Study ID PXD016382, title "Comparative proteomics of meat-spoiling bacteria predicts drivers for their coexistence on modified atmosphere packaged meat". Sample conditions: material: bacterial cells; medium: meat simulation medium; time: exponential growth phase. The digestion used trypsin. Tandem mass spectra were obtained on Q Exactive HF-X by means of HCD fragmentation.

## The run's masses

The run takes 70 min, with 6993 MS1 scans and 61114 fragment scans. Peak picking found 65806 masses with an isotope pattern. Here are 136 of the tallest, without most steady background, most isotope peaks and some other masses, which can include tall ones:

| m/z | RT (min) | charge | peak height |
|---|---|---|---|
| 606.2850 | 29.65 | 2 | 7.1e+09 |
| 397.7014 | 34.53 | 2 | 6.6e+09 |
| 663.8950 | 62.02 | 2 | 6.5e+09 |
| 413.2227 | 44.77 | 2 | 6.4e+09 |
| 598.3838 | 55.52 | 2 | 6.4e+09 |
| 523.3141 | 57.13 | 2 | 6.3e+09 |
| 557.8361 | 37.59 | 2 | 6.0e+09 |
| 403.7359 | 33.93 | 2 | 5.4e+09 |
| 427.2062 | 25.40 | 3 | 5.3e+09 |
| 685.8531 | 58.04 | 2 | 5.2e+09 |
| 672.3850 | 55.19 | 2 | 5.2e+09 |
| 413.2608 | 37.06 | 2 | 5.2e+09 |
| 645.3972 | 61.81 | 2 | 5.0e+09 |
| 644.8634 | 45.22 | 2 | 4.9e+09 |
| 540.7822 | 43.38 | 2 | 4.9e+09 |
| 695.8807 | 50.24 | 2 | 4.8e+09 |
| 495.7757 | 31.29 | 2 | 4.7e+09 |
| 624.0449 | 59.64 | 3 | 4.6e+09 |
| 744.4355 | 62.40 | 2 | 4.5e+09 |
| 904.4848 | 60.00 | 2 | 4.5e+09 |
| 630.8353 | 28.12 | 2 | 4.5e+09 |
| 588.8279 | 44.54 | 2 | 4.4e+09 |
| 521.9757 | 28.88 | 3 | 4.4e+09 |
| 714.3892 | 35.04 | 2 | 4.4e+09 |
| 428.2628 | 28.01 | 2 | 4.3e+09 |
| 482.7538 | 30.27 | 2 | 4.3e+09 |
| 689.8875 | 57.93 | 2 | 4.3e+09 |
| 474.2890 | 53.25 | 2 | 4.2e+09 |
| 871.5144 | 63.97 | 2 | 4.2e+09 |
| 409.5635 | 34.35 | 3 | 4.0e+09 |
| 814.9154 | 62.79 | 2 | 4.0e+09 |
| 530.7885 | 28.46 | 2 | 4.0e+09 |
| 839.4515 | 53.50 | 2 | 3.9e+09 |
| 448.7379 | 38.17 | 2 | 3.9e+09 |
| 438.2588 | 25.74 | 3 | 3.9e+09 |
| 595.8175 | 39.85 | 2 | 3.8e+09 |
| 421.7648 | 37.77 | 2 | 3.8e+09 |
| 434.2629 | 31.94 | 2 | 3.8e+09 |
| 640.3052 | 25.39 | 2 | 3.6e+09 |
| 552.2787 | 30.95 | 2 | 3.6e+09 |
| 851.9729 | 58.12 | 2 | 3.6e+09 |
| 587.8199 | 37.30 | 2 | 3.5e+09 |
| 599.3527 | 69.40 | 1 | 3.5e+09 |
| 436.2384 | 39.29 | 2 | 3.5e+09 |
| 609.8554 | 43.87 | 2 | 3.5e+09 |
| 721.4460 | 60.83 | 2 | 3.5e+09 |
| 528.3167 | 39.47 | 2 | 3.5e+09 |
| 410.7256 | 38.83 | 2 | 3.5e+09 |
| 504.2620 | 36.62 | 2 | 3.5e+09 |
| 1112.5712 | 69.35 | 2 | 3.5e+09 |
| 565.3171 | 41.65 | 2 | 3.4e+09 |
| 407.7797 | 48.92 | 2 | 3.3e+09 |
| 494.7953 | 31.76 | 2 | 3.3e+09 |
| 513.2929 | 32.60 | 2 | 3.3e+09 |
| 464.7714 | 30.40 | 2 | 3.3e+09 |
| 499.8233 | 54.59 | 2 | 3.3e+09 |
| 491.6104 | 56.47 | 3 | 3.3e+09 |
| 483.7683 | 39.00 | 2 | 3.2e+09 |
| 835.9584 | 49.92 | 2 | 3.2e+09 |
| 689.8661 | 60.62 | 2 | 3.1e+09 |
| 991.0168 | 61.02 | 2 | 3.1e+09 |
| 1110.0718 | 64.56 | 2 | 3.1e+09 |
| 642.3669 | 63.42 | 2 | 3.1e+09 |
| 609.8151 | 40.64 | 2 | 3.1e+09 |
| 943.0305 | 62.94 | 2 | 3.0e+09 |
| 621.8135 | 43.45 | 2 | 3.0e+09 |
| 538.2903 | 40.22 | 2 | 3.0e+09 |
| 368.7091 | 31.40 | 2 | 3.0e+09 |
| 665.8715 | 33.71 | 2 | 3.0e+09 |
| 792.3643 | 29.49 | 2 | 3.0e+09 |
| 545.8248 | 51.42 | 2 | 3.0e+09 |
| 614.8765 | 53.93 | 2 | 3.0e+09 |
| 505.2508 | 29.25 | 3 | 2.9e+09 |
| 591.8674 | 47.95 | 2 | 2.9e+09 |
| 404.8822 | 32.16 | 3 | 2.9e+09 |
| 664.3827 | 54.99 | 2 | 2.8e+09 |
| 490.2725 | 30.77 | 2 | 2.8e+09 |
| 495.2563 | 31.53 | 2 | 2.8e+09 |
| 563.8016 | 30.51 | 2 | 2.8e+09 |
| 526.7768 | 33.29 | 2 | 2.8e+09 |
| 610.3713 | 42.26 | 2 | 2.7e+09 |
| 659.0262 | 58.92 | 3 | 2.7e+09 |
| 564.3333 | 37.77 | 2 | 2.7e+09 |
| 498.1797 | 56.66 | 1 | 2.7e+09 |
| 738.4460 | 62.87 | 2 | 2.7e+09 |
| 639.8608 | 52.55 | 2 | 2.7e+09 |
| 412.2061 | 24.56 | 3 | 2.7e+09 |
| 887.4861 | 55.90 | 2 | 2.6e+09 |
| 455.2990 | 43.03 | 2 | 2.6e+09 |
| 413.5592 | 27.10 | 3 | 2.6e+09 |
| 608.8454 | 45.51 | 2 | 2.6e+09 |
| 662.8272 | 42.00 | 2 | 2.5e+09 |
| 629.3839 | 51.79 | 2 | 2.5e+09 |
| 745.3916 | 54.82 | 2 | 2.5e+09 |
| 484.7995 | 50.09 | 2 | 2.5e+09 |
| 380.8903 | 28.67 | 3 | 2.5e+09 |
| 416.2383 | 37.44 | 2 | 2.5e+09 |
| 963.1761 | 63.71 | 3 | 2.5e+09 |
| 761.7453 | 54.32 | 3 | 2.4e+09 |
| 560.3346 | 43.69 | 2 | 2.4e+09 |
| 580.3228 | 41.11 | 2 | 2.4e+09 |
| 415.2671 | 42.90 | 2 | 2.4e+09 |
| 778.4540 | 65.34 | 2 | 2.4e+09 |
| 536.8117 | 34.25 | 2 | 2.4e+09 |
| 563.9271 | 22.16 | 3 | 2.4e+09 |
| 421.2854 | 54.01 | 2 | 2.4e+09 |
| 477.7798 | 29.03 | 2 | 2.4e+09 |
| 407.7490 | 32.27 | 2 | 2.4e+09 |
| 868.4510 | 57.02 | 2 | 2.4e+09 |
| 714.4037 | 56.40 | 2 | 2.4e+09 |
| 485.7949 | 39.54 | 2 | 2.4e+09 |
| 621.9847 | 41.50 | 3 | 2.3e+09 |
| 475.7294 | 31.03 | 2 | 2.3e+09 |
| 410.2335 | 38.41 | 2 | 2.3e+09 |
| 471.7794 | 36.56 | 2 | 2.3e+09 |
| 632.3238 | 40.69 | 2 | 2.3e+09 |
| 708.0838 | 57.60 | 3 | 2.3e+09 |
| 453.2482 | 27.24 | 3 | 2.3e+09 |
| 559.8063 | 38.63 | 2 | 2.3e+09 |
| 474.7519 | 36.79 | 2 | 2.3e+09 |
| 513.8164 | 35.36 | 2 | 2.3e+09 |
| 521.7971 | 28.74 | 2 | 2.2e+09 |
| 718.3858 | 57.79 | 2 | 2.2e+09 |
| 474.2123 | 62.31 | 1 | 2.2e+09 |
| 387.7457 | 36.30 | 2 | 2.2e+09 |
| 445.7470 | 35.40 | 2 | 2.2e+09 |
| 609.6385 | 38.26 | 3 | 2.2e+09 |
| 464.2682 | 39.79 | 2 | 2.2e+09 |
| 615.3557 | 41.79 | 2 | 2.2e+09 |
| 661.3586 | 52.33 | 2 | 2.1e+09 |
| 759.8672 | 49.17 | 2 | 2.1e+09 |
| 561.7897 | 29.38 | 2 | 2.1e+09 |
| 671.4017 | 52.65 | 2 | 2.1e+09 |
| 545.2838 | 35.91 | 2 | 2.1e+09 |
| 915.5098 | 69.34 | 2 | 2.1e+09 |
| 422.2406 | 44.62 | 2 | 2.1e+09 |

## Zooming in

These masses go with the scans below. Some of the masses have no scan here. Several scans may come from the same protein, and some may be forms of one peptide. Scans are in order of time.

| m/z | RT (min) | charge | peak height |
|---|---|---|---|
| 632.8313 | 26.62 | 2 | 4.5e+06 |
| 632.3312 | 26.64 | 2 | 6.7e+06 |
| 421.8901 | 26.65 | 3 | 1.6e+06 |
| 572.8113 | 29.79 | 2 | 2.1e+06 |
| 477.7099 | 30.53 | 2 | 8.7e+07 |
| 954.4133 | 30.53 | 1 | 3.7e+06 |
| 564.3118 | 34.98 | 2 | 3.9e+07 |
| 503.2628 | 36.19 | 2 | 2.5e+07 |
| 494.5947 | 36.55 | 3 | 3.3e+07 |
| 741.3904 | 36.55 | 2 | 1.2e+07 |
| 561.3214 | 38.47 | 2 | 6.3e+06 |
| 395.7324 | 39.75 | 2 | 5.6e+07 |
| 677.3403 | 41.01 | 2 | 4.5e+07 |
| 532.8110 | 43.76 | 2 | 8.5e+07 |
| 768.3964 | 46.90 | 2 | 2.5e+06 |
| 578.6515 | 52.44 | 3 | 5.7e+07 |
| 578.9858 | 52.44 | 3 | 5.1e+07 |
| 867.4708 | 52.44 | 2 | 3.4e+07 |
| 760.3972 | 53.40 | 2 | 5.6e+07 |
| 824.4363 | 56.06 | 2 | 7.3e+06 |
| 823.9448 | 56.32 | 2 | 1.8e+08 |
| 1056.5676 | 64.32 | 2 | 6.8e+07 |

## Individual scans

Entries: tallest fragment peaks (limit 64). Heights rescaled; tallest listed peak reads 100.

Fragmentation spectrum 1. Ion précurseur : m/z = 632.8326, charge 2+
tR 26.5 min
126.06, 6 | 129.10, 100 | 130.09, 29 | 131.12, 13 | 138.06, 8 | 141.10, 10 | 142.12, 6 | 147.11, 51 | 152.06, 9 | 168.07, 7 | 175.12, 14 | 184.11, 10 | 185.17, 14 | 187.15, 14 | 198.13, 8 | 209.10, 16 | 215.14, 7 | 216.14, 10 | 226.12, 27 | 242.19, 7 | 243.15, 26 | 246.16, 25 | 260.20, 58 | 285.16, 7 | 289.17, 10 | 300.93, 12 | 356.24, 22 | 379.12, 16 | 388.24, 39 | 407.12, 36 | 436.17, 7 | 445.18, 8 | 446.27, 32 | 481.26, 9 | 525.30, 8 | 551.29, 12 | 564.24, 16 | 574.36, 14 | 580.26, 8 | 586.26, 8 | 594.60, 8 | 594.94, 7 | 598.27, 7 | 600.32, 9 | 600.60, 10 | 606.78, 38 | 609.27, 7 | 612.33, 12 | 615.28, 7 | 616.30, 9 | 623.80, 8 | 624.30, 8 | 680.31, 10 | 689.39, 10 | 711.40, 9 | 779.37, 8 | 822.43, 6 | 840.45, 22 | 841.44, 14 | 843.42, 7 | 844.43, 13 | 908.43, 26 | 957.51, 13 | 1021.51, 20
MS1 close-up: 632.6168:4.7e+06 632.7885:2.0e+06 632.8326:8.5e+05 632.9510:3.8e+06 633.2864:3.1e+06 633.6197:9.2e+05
Assignment: NKIEVAM(ox)TDAR with an M+1 precursor (high)
Peak identities: y1 = 175.12, y2 = 246.16, y5 = 609.27, y6 = 680.31, y7 = 779.37, y8 = 908.43, y9 = 1021.51, b2 = 243.15, b3 = 356.24, y8-CH4SO = 844.43, y9-CH4SO = 957.51, b2-NH3 = 226.12

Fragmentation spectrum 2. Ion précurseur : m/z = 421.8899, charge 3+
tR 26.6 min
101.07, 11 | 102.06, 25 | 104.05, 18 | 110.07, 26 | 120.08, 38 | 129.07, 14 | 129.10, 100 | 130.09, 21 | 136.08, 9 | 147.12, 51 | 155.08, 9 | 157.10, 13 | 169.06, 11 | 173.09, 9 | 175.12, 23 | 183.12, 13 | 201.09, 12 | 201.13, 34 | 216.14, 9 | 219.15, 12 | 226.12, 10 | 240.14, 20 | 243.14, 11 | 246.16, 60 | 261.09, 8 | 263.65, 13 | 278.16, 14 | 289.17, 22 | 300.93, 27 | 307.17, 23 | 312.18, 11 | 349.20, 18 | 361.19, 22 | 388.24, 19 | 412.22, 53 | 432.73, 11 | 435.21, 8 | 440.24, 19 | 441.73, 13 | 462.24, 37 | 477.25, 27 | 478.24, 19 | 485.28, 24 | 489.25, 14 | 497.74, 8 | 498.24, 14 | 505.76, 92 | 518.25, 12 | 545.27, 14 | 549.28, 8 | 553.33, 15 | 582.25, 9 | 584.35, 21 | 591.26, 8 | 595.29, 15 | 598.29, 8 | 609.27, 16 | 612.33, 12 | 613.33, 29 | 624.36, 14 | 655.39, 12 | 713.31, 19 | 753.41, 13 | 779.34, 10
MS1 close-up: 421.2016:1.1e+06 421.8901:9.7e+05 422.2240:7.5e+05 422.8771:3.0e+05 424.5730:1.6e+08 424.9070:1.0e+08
Assignment: NKIEVAM(ox)TDAR (high)
Peak identities: y1 = 175.12, y2 = 246.16, y3 = 361.19, y4 = 462.24, y5 = 609.27, b4 = 485.28, b4 2+ = 243.14, b5 = 584.35, b6 = 655.39, b10 2+ = 545.27, y5-H2O = 591.26, b2-NH3 = 226.12, imm. E = 102.06, imm. M = 104.05

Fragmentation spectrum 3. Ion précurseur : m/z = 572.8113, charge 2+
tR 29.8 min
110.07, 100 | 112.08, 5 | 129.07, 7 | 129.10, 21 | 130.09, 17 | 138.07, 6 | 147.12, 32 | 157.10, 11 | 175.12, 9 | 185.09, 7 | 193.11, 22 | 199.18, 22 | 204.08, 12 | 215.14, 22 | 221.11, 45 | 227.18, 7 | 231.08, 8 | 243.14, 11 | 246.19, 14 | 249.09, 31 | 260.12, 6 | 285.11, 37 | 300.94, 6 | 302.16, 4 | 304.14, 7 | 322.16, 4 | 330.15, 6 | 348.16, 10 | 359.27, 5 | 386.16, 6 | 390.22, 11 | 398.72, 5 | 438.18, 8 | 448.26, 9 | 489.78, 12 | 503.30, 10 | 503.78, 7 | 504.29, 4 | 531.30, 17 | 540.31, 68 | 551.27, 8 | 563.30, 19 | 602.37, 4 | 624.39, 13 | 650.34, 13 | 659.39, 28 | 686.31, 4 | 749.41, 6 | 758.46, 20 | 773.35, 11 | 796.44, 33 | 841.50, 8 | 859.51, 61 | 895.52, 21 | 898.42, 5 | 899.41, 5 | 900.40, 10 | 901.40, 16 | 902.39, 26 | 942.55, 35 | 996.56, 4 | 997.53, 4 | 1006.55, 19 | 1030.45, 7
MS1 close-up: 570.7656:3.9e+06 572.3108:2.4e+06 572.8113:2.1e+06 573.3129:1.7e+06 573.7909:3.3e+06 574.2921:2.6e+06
Assignment: HM(ox)TVGVIGTGR with an M+1 precursor (high)
Peak identities: y1 = 175.12, y4 = 390.22, y5 = 503.30, y6 = 602.37, y7 = 659.39, y8 = 758.46, y9 = 859.51, y10 = 1006.55, y10 2+ = 503.78, b2 = 285.11, b3 = 386.16, y9-H2O = 841.50, y10-CH4SO = 942.55, b2-CH4SO = 221.11, b3-CH4SO = 322.16, precursor-CH4SO 2+ = 540.31, precursor-H2O 2+ = 563.30, M(ox)TV-H2O internal = 330.15, M(ox)TV internal = 348.16, imm. H = 110.07

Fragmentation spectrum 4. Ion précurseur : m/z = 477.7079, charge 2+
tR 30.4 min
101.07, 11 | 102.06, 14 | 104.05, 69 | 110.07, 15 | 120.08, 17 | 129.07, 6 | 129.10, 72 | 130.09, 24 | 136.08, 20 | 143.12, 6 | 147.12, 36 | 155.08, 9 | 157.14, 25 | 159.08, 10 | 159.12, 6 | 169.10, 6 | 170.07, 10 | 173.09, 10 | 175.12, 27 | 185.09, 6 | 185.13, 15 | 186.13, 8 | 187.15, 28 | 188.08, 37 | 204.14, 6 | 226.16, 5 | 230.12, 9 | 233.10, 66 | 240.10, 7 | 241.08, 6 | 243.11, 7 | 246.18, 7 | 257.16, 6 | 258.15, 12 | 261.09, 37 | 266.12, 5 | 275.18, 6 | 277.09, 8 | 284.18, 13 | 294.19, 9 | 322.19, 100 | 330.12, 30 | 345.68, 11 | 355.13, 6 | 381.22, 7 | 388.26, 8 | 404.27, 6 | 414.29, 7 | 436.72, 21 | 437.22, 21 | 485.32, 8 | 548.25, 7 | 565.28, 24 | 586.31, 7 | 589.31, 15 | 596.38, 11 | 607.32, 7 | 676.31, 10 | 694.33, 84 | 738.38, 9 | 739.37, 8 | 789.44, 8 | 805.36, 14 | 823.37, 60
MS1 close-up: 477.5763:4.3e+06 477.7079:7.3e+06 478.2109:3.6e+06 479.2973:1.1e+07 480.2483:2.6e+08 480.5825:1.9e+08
Assignment: MEEQDFR (high)
Peak identities: y1 = 175.12, y2 = 322.19, y3 = 437.22, y4 = 565.28, y5 = 694.33, y6 = 823.37, b2 = 261.09, y4-NH3 = 548.25, y5-H2O = 676.31, y6-H2O = 805.36, a2 = 233.10, imm. Q = 101.07, imm. E = 102.06, imm. M = 104.05, imm. F = 120.08

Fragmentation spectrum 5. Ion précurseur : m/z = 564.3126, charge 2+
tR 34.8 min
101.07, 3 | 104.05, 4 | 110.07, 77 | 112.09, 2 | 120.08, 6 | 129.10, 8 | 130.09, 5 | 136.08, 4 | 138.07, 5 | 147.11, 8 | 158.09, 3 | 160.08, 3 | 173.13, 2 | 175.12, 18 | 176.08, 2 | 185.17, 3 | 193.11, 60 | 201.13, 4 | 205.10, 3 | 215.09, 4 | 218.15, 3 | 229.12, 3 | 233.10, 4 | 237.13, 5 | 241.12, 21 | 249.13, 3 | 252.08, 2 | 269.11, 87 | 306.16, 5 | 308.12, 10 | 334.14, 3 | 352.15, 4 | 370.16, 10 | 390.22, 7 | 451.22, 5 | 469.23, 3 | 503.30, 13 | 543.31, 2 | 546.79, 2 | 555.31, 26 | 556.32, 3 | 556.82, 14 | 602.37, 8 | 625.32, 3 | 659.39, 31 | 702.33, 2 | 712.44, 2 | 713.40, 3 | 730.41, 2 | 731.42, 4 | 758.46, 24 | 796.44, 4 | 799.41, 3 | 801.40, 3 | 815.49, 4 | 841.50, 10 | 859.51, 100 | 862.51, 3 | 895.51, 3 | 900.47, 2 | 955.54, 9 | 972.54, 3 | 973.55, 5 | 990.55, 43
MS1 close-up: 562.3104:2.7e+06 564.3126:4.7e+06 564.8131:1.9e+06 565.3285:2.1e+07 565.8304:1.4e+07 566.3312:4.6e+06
Assignment: HMTVGVIGTGR (high)
Peak identities: y1 = 175.12, y4 = 390.22, y5 = 503.30, y6 = 602.37, y7 = 659.39, y8 = 758.46, y9 = 859.51, y10 = 990.55, b2 = 269.11, b3 = 370.16, b4 = 469.23, b6 = 625.32, y1-NH3 = 158.09, y9-H2O = 841.50, y10-H2O = 972.54, b3-H2O = 352.15, b4-H2O = 451.22, a2 = 241.12, precursor-H2O 2+ = 555.31, TV-CO internal = 173.13, TV internal = 201.13, MT-CO internal = 205.10, MT-H2O internal = 215.09, MT internal = 233.10, imm. M = 104.05, imm. H = 110.07, imm. R-NH3 = 112.09

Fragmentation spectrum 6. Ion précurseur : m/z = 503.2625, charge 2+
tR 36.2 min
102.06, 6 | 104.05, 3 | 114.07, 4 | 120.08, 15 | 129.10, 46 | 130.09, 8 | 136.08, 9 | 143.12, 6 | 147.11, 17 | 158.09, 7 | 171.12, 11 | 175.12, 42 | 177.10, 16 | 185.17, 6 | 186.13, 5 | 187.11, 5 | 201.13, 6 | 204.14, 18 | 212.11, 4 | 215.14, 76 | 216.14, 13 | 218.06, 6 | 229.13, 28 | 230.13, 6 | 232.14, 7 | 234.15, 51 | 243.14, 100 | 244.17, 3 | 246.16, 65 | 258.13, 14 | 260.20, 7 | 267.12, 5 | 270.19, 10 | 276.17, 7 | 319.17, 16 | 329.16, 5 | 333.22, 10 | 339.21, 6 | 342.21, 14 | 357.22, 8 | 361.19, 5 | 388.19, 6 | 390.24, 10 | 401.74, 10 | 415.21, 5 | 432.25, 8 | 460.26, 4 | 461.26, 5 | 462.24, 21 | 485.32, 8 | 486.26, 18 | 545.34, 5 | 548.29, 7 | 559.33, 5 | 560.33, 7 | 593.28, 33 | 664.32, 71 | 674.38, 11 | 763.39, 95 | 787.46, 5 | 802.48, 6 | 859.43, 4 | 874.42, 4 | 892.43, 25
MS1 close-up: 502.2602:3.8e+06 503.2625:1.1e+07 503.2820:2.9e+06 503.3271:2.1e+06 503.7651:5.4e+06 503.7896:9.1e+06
Relative to scan 2, this peptide measures about 258.14 Da lighter. Recurring here: scan 2's y1, y2, y3 and y4.
Assignment: IEVAMTDAR (high)
Peak identities: y1 = 175.12, y2 = 246.16, y3 = 361.19, y4 = 462.24, y5 = 593.28, y6 = 664.32, y7 = 763.39, y8 = 892.43, b2 = 243.14, b3 = 342.21, y1-NH3 = 158.09, y2-NH3 = 229.13, y8-H2O = 874.42, a2 = 215.14, VA-CO internal = 143.12, VA internal = 171.12, imm. E = 102.06, imm. M = 104.05

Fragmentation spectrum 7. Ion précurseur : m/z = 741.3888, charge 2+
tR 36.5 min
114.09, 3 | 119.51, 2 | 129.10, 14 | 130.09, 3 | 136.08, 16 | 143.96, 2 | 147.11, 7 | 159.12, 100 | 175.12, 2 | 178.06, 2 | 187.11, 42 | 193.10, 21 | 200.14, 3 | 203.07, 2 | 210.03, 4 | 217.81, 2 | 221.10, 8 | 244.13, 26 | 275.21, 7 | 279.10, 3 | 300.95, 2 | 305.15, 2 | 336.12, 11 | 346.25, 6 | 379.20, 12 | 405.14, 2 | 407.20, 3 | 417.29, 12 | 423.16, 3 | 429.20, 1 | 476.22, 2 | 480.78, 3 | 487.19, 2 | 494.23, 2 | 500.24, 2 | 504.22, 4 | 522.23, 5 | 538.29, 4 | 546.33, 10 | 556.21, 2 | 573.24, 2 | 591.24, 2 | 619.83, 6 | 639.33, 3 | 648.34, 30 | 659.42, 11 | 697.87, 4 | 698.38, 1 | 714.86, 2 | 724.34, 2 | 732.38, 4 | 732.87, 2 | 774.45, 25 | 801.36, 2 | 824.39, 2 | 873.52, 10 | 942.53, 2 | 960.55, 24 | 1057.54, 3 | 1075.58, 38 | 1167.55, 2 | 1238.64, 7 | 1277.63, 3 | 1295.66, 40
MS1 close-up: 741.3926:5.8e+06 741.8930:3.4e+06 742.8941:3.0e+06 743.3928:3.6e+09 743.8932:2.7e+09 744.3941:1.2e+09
Assignment: SVGYDSVDIEAAKK (high)
Peak identities: y1 = 147.11, y2 = 275.21, y3 = 346.25, y4 = 417.29, y5 = 546.33, y6 = 659.42, y7 = 774.45, y8 = 873.52, y9 = 960.55, y9 2+ = 480.78, y10 = 1075.58, y10 2+ = 538.29, y11 = 1238.64, y11 2+ = 619.83, y12 = 1295.66, y12 2+ = 648.34, y13 2+ = 697.87, b2 = 187.11, b3 = 244.13, b4 = 407.20, b5 = 522.23, y1-H2O = 129.10, y1-NH3 = 130.09, y9-H2O = 942.53, y12-H2O 2+ = 639.33, b5-H2O = 504.22, a2 = 159.12, a4 = 379.20, a5 = 494.23, precursor-H2O 2+ = 732.38, GY-CO internal = 193.10, AK internal = 200.14, DS internal = 203.07, GY internal = 221.10, YD internal = 279.10, GYD internal = 336.12, GYDS internal = 423.16, DIEA internal = 429.20, imm. Y = 136.08

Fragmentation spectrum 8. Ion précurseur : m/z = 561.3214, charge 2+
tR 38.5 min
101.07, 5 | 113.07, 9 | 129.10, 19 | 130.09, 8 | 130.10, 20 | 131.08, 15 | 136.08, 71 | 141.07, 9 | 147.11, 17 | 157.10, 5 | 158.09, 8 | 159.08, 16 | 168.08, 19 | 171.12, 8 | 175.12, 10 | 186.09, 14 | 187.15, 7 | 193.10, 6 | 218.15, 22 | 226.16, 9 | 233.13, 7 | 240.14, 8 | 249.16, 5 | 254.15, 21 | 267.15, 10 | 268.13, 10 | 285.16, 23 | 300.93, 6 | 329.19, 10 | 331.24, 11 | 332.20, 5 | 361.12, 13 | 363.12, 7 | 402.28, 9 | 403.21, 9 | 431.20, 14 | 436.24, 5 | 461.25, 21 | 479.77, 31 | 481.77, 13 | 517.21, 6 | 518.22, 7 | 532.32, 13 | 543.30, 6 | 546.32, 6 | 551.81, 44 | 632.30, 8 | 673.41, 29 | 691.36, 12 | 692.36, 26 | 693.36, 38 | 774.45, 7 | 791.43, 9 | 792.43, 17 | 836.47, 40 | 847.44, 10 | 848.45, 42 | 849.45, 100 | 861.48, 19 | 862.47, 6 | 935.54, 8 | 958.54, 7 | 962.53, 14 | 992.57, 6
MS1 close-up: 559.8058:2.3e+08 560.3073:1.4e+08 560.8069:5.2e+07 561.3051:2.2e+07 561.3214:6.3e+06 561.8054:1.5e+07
Assignment: QGVYLVNTAR with an M+1 precursor (high)
Peak identities: y1 = 175.12, y4 = 461.25, y6 = 673.41, y7 = 836.47, y8 = 935.54, y9 = 992.57, b2 = 186.09, b3 = 285.16, b2-H2O = 168.08, b3-H2O = 267.15, b3-NH3 = 268.13, b4-NH3 = 431.20, b5-H2O = 543.30, a1 = 101.07, a2 = 158.09, precursor-H2O 2+ = 551.81, imm. Y = 136.08

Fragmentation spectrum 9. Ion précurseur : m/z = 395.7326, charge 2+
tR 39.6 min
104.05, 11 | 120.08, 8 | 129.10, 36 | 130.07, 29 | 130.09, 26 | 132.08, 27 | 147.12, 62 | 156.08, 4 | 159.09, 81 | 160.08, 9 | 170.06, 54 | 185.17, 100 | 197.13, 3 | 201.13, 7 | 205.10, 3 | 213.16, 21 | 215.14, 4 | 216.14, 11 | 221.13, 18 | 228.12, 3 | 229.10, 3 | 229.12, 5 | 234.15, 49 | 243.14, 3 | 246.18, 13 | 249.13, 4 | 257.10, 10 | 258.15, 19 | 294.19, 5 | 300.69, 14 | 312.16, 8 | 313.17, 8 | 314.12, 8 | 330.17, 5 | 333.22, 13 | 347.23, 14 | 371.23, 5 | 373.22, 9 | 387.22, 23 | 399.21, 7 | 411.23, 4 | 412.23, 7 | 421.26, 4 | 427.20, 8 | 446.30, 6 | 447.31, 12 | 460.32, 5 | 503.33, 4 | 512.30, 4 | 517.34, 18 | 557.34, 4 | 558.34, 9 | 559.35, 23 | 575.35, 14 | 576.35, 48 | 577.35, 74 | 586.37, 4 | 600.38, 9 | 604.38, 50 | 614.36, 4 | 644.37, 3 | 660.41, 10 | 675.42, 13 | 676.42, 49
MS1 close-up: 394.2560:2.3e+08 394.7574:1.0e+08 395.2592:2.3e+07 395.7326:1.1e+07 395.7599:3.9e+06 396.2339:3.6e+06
Assignment: WSGLISK (high)
Peak identities: y1 = 147.12, y2 = 234.15, y3 = 347.23, y4 = 460.32, y5 = 517.34, y6 = 604.38, y1-H2O = 129.10, y1-NH3 = 130.09, y2-H2O = 216.14, y6-H2O = 586.37, precursor-NH3 2+ = 387.22, SGL internal = 258.15, SGLI internal = 371.23, imm. W = 159.09

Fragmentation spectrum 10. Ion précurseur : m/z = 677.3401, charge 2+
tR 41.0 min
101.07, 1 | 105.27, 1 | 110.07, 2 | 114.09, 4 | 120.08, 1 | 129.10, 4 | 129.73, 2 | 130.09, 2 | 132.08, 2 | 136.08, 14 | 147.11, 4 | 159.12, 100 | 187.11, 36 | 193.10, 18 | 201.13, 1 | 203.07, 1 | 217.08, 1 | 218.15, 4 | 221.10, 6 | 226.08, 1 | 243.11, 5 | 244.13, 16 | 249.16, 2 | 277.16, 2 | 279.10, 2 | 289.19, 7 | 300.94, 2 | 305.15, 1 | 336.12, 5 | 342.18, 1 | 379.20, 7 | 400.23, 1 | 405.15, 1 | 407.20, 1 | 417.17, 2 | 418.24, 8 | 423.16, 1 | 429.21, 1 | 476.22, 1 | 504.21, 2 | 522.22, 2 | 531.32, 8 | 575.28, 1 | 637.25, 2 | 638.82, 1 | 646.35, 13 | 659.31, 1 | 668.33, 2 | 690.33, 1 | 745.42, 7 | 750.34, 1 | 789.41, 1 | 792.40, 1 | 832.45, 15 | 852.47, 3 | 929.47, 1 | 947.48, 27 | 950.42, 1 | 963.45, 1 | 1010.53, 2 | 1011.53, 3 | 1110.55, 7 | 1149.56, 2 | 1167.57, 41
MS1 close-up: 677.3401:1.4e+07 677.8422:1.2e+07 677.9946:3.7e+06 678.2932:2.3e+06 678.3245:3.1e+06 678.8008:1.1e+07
Compared with scan 7, the neutral mass is about 128.10 Da lighter. Recurring here: that scan's b2, b3, b4, b5 and y1. Moved by the same mass: that scan's y3 to 218.15 (y2 here), y4 to 289.19 (y3 here), y5 to 418.24 (y4 here), y6 to 531.32 (y5 here), y7 to 646.35 (y6 here).
Assignment: SVGYDSVDIEAAK (high)
Peak identities: y1 = 147.11, y2 = 218.15, y3 = 289.19, y4 = 418.24, y5 = 531.32, y6 = 646.35, y7 = 745.42, y8 = 832.45, y9 = 947.48, y10 = 1110.55, y11 = 1167.57, b2 = 187.11, b3 = 244.13, b4 = 407.20, b5 = 522.22, y1-H2O = 129.10, y1-NH3 = 130.09, y2-NH3 = 201.13, y4-H2O = 400.23, y9-H2O = 929.47, y11-H2O = 1149.56, y11-H2O 2+ = 575.28, b5-H2O = 504.21, a2 = 159.12, a4 = 379.20, precursor-H2O 2+ = 668.33, GY-CO internal = 193.10, DS internal = 203.07, GY internal = 221.10, YD internal = 279.10, GYD internal = 336.12, DSVD internal = 417.17, GYDS internal = 423.16, DIEA internal = 429.21, imm. Y = 136.08

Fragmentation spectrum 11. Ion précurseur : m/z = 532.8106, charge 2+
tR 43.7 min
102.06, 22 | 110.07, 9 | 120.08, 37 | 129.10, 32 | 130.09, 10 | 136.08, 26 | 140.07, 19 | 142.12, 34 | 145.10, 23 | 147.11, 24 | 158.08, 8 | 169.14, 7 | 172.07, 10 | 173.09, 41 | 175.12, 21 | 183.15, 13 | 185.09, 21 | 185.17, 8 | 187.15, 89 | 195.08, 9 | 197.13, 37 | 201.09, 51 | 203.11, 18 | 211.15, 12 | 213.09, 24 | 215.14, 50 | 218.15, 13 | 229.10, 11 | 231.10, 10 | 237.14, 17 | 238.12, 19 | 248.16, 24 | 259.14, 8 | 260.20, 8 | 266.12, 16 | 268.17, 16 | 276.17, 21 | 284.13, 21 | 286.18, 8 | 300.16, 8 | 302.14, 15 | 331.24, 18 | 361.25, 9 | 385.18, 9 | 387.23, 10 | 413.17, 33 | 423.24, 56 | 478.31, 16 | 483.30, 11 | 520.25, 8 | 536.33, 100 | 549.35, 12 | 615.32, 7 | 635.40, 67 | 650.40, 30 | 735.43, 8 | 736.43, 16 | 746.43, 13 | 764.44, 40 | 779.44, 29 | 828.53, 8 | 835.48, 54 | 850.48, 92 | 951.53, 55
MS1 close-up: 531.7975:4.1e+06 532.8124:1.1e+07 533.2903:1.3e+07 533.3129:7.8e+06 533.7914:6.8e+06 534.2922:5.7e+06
Assignment: ITAETAFLAK (high)
Peak identities: y1 = 147.11, y2 = 218.15, y3 = 331.24, y4 = 478.31, y5 = 549.35, y6 = 650.40, y7 = 779.44, y8 = 850.48, y9 = 951.53, b2 = 215.14, b3 = 286.18, y1-H2O = 129.10, y1-NH3 = 130.09, b2-H2O = 197.13, b3-H2O = 268.17, a2 = 187.15, TAE-H2O internal = 284.13, TAE internal = 302.14, imm. E = 102.06, imm. F = 120.08

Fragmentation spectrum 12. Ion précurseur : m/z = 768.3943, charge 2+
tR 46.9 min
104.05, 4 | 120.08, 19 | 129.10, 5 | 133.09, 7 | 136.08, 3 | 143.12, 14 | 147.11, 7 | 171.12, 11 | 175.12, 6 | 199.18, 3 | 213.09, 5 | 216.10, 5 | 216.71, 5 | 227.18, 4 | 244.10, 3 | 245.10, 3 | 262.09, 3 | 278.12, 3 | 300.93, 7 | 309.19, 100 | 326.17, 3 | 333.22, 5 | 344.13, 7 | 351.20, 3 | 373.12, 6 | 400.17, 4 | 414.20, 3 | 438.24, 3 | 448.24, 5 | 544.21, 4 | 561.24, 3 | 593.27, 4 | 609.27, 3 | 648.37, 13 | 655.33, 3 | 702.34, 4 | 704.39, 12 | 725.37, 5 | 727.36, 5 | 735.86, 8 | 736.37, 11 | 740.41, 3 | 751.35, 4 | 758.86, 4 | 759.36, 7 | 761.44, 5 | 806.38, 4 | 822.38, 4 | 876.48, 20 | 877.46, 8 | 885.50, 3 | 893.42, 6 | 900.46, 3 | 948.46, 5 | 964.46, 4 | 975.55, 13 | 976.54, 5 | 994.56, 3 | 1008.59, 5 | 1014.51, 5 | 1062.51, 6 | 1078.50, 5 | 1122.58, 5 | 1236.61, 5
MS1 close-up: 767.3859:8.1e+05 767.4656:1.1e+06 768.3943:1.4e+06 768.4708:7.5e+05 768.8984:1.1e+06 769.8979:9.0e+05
Assignment: AVENM(ox)VDISLDSVK (high)
Peak identities: y1 = 147.11, y3 = 333.22, y4 = 448.24, y6 = 648.37, y7 = 761.44, y8 = 876.48, y9 = 975.55, y10 = 1122.58, y11 = 1236.61, b2 = 171.12, b4 = 414.20, b5 = 561.24, y1-H2O = 129.10, b5-NH3 = 544.21, a2 = 143.12, imm. M = 104.05

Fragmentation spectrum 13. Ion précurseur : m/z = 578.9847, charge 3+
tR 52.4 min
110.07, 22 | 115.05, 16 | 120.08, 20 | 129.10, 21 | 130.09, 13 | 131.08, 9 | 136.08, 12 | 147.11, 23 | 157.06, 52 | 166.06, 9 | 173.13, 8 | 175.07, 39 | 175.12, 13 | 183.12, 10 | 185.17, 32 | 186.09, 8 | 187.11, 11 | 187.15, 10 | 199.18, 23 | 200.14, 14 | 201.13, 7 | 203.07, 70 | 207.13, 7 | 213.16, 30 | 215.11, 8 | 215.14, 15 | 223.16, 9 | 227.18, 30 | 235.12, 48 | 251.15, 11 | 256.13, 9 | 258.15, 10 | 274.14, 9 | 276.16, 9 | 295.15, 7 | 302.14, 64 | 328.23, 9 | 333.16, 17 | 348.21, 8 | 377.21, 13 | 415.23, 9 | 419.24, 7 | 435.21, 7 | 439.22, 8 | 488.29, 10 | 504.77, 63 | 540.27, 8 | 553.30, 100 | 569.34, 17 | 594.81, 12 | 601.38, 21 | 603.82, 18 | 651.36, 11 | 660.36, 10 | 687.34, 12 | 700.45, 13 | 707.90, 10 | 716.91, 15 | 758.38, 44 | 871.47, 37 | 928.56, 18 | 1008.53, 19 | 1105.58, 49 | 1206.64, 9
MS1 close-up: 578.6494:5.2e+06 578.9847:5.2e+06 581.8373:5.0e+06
Assignment: SDVLLTPHIAFYTEK with an M+1 precursor (high)
Peak identities: y1 = 147.11, y2 = 276.16, y3 = 377.21, y4 = 540.27, y5 = 687.34, y6 = 758.38, y7 = 871.47, y8 = 1008.53, y8 2+ = 504.77, y9 = 1105.58, y9 2+ = 553.30, y10 = 1206.64, y10 2+ = 603.82, y11 2+ = 660.36, y12 2+ = 716.91, b2 = 203.07, b3 = 302.14, b4 = 415.23, y1-H2O = 129.10, y1-NH3 = 130.09, y2-H2O = 258.15, y10-H2O 2+ = 594.81, y11-H2O 2+ = 651.36, y12-H2O 2+ = 707.90, a2 = 175.07, a3 = 274.14, VL-CO internal = 185.17, DV-CO internal = 187.11, LT-CO internal = 187.15, LL-CO internal = 199.18, PH-CO internal = 207.13, VL internal = 213.16, DV internal = 215.11, LT internal = 215.14, HI-CO internal = 223.16, LL internal = 227.18, PH internal = 235.12, HI internal = 251.15, LLT internal = 328.23, PHI internal = 348.21, imm. H = 110.07, imm. F = 120.08, imm. Y = 136.08

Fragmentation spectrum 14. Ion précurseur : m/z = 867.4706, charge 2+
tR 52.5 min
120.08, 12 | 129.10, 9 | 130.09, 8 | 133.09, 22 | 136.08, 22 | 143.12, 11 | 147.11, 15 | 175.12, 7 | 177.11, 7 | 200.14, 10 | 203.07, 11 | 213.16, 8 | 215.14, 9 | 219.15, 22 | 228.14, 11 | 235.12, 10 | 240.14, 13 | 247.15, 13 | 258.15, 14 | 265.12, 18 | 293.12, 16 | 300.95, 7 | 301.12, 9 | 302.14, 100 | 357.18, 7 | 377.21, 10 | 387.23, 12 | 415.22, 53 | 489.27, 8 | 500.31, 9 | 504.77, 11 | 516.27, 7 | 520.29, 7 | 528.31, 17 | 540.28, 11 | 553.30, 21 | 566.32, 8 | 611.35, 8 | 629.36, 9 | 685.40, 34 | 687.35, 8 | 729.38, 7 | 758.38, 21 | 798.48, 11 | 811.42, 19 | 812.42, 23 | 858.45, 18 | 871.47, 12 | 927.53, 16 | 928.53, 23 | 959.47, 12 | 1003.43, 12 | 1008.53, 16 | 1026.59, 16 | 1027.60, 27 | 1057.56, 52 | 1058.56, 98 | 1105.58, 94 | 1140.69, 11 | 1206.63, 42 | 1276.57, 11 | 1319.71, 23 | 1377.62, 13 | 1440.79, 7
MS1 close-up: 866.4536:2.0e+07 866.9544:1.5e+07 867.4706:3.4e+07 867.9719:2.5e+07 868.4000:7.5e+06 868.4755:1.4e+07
Assignment: SDVLLTPHIAFYTEK (high)
Peak identities: y1 = 147.11, y3 = 377.21, y4 = 540.28, y5 = 687.35, y6 = 758.38, y7 = 871.47, y8 = 1008.53, y8 2+ = 504.77, y9 = 1105.58, y9 2+ = 553.30, y10 = 1206.63, y11 = 1319.71, b2 = 203.07, b3 = 302.14, b4 = 415.22, b5 = 528.31, b6 = 629.36, y1-H2O = 129.10, y1-NH3 = 130.09, y2-H2O = 258.15, b6-H2O = 611.35, a4 = 387.23, a5 = 500.31, VL internal = 213.16, LT internal = 215.14, PH internal = 235.12, YT internal = 265.12, PHIAF internal = 566.32, PHIAFY internal = 729.38, imm. F = 120.08, imm. Y = 136.08

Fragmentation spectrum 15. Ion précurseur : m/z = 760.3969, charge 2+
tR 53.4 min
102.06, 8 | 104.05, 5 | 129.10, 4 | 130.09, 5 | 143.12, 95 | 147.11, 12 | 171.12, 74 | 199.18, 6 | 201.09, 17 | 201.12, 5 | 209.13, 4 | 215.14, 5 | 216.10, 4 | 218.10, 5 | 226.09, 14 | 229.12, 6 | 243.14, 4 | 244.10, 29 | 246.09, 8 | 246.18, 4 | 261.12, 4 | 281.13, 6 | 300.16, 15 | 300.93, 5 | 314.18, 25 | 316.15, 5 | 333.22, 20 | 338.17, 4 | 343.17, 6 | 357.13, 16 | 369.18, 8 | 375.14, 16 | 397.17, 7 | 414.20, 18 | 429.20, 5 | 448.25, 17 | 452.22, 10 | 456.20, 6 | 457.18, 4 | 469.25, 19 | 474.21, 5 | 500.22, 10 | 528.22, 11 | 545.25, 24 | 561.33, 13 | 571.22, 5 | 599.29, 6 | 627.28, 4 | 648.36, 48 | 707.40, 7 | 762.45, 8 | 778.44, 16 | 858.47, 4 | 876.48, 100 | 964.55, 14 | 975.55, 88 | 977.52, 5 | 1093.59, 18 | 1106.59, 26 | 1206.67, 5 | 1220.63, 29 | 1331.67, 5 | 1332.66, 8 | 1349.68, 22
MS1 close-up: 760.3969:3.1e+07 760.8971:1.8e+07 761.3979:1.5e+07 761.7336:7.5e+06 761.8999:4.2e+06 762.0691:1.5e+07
Compared with scan 12, this peptide measures about 15.99 Da lighter. Recurring here: scan 12's b2, b4, y1, y3, y4, y6, y8 and y9. Moved by the same mass: that scan's b5 to 545.25, y10 to 1106.59, y11 to 1220.63.
Assignment: AVENMVDISLDSVK (high)
Peak identities: y1 = 147.11, y2 = 246.18, y3 = 333.22, y4 = 448.25, y5 = 561.33, y6 = 648.36, y8 = 876.48, y9 = 975.55, y10 = 1106.59, y11 = 1220.63, y12 = 1349.68, b2 = 171.12, b3 = 300.16, b4 = 414.20, b5 = 545.25, y1-H2O = 129.10, y1-NH3 = 130.09, y8-H2O = 858.47, y12-H2O = 1331.67, y12-NH3 = 1332.66, b5-NH3 = 528.22, b6-NH3 = 627.28, a2 = 143.12, IS internal = 201.12, EN-CO internal = 216.10, NM-CO internal = 218.10, EN-H2O internal = 226.09, VE internal = 229.12, EN internal = 244.10, NM internal = 246.09, DIS internal = 316.15, VEN internal = 343.17, ENM-H2O internal = 357.13, ENM internal = 375.14, VENM internal = 474.21, imm. E = 102.06, imm. M = 104.05
Apparently also in the isolation window: AELIESVATSTGLTK, 2+, precursor 760.43. Ions: b2 = 201.09, b3 = 314.18, y7 = 707.40, y8 = 778.44, y10 = 964.55, y11 = 1093.59, y12 = 1206.67

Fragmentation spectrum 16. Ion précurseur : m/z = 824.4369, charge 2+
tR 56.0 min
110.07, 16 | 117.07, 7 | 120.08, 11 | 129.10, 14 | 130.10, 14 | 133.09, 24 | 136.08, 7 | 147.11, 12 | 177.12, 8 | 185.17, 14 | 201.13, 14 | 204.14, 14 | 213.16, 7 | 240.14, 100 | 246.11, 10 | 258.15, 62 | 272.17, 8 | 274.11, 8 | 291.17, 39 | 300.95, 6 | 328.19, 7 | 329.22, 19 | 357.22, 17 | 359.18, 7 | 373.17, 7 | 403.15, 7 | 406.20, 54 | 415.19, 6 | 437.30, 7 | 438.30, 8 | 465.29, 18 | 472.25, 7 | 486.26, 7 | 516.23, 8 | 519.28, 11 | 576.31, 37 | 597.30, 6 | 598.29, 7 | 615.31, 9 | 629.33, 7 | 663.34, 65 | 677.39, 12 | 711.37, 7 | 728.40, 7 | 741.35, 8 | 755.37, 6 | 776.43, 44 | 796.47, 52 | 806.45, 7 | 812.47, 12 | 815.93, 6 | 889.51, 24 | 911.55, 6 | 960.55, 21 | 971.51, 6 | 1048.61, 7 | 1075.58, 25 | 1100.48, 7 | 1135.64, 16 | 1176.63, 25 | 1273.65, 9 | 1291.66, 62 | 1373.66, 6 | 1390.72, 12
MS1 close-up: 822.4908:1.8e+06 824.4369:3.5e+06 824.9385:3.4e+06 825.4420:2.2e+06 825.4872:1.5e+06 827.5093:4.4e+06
Assignment: GSLVDTDALLSGLN(deam)SGK (high)
Peak identities: y1 = 147.11, y2 = 204.14, y3 = 291.17, y4 = 406.20, y5 = 519.28, y6 = 576.31, y7 = 663.34, y8 = 776.43, y9 = 889.51, y10 = 960.55, y11 = 1075.58, y12 = 1176.63, y13 = 1291.66, y14 = 1390.72, b3 = 258.15, b4 = 357.22, y1-H2O = 129.10, y13-H2O = 1273.65, b3-H2O = 240.14, b8-H2O = 741.35, a2 = 117.07, a4 = 329.22, precursor-NH3 2+ = 815.93, LV-CO internal = 185.17, SL internal = 201.13, LV internal = 213.16, LVD internal = 328.19, SGLN(deam) internal = 373.17, DTDA internal = 403.15

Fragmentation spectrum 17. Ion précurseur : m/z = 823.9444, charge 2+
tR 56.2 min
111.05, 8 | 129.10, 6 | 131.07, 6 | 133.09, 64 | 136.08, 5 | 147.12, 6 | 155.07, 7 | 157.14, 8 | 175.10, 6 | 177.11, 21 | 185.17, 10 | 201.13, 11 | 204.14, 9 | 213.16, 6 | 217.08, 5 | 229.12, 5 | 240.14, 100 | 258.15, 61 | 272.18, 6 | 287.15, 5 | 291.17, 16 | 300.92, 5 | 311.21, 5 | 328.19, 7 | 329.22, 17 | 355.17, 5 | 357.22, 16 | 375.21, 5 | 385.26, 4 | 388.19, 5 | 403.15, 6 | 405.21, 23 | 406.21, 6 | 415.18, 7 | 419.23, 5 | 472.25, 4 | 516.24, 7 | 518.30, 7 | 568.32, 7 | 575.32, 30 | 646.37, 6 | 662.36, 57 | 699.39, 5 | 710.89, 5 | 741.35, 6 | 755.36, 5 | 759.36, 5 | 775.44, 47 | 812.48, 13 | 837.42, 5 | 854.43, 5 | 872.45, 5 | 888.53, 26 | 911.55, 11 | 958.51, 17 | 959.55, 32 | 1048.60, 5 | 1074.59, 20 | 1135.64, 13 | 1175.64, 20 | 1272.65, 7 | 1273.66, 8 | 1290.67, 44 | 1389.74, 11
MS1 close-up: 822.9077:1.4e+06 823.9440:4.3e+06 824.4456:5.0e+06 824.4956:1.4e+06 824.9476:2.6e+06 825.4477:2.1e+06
Relative to scan 16, this peptide measures about 0.99 Da lighter. The peaks in common include that scan's b3, b4, y1, y2 and y3. Moved by the same mass: scan 16's y4 to 405.21, y5 to 518.30, y6 to 575.32, y7 to 662.36, y8 to 775.44.
Assignment: GSLVDTDALLSGLNSGK (high)
Peak identities: y1 = 147.12, y2 = 204.14, y3 = 291.17, y4 = 405.21, y5 = 518.30, y6 = 575.32, y7 = 662.36, y8 = 775.44, y9 = 888.53, y11 = 1074.59, y12 = 1175.64, y13 = 1290.67, y14 = 1389.74, b3 = 258.15, b4 = 357.22, b5 = 472.25, b8 = 759.36, b9 = 872.45, y1-H2O = 129.10, y4-NH3 = 388.19, y13-H2O = 1272.65, b3-H2O = 240.14, b8-H2O = 741.35, b9-H2O = 854.43, a4 = 329.22, LV-CO internal = 185.17, SL internal = 201.13, LV internal = 213.16, DT internal = 217.08, LVD internal = 328.19, DTDA internal = 403.15, y13-H2O M+1 = 1273.66

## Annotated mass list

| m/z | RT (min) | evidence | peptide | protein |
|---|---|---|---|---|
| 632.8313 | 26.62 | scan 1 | NKIEVAM(ox)TDAR with an M+1 precursor | Lactate dehydrogenase (A0A7Z8CYU2) |
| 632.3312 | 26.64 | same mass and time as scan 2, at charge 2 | NKIEVAM(ox)TDAR | Lactate dehydrogenase (A0A7Z8CYU2) |
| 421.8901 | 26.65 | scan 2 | NKIEVAM(ox)TDAR | Lactate dehydrogenase (A0A7Z8CYU2) |
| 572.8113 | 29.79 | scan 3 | HM(ox)TVGVIGTGR with an M+1 precursor | Lactate dehydrogenase (A0A7Z8CYU2) |
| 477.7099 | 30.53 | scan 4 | MEEQDFR | Lactate dehydrogenase (A0A7Z8CYU2) |
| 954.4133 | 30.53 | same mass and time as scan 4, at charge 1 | MEEQDFR | Lactate dehydrogenase (A0A7Z8CYU2) |
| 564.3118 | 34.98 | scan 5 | HMTVGVIGTGR | Lactate dehydrogenase (A0A7Z8CYU2) |
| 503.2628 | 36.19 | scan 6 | IEVAMTDAR | Lactate dehydrogenase (A0A7Z8CYU2) |
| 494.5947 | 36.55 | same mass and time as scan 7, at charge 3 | SVGYDSVDIEAAKK | Lactate dehydrogenase (A0A7Z8CYU2) |
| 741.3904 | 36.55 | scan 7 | SVGYDSVDIEAAKK | Lactate dehydrogenase (A0A7Z8CYU2) |
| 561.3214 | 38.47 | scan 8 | QGVYLVNTAR with an M+1 precursor | Lactate dehydrogenase (A0A7Z8CYU2) |
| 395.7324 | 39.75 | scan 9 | WSGLISK | Lactate dehydrogenase (A0A7Z8CYU2) |
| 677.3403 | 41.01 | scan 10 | SVGYDSVDIEAAK | Lactate dehydrogenase (A0A7Z8CYU2) |
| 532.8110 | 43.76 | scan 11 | ITAETAFLAK | Lactate dehydrogenase (A0A7Z8CYU2) |
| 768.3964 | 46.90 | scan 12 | AVENM(ox)VDISLDSVK | Lactate dehydrogenase (A0A7Z8CYU2) |
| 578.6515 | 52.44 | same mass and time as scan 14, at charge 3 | SDVLLTPHIAFYTEK | Lactate dehydrogenase (A0A7Z8CYU2) |
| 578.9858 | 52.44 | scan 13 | SDVLLTPHIAFYTEK with an M+1 precursor | Lactate dehydrogenase (A0A7Z8CYU2) |
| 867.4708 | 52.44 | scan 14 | SDVLLTPHIAFYTEK | Lactate dehydrogenase (A0A7Z8CYU2) |
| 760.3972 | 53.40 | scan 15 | AVENMVDISLDSVK | Lactate dehydrogenase (A0A7Z8CYU2) |
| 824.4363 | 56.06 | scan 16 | GSLVDTDALLSGLN(deam)SGK | Lactate dehydrogenase (A0A7Z8CYU2) |
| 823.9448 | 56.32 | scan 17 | GSLVDTDALLSGLNSGK | Lactate dehydrogenase (A0A7Z8CYU2) |
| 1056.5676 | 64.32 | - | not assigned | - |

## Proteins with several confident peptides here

- Scans 1, 2, 3, 4, 5, 6, 7, 8, 9, 10, 11, 12, 13, 14, 15, 16 and 17: 12 peptides of Lactate dehydrogenase (CKN69_07015, A0A7Z8CYU2). These scans cover residues 23-43, 76-89, 127-140, 144-154, 225-251 and 288-316 of its 329 residues.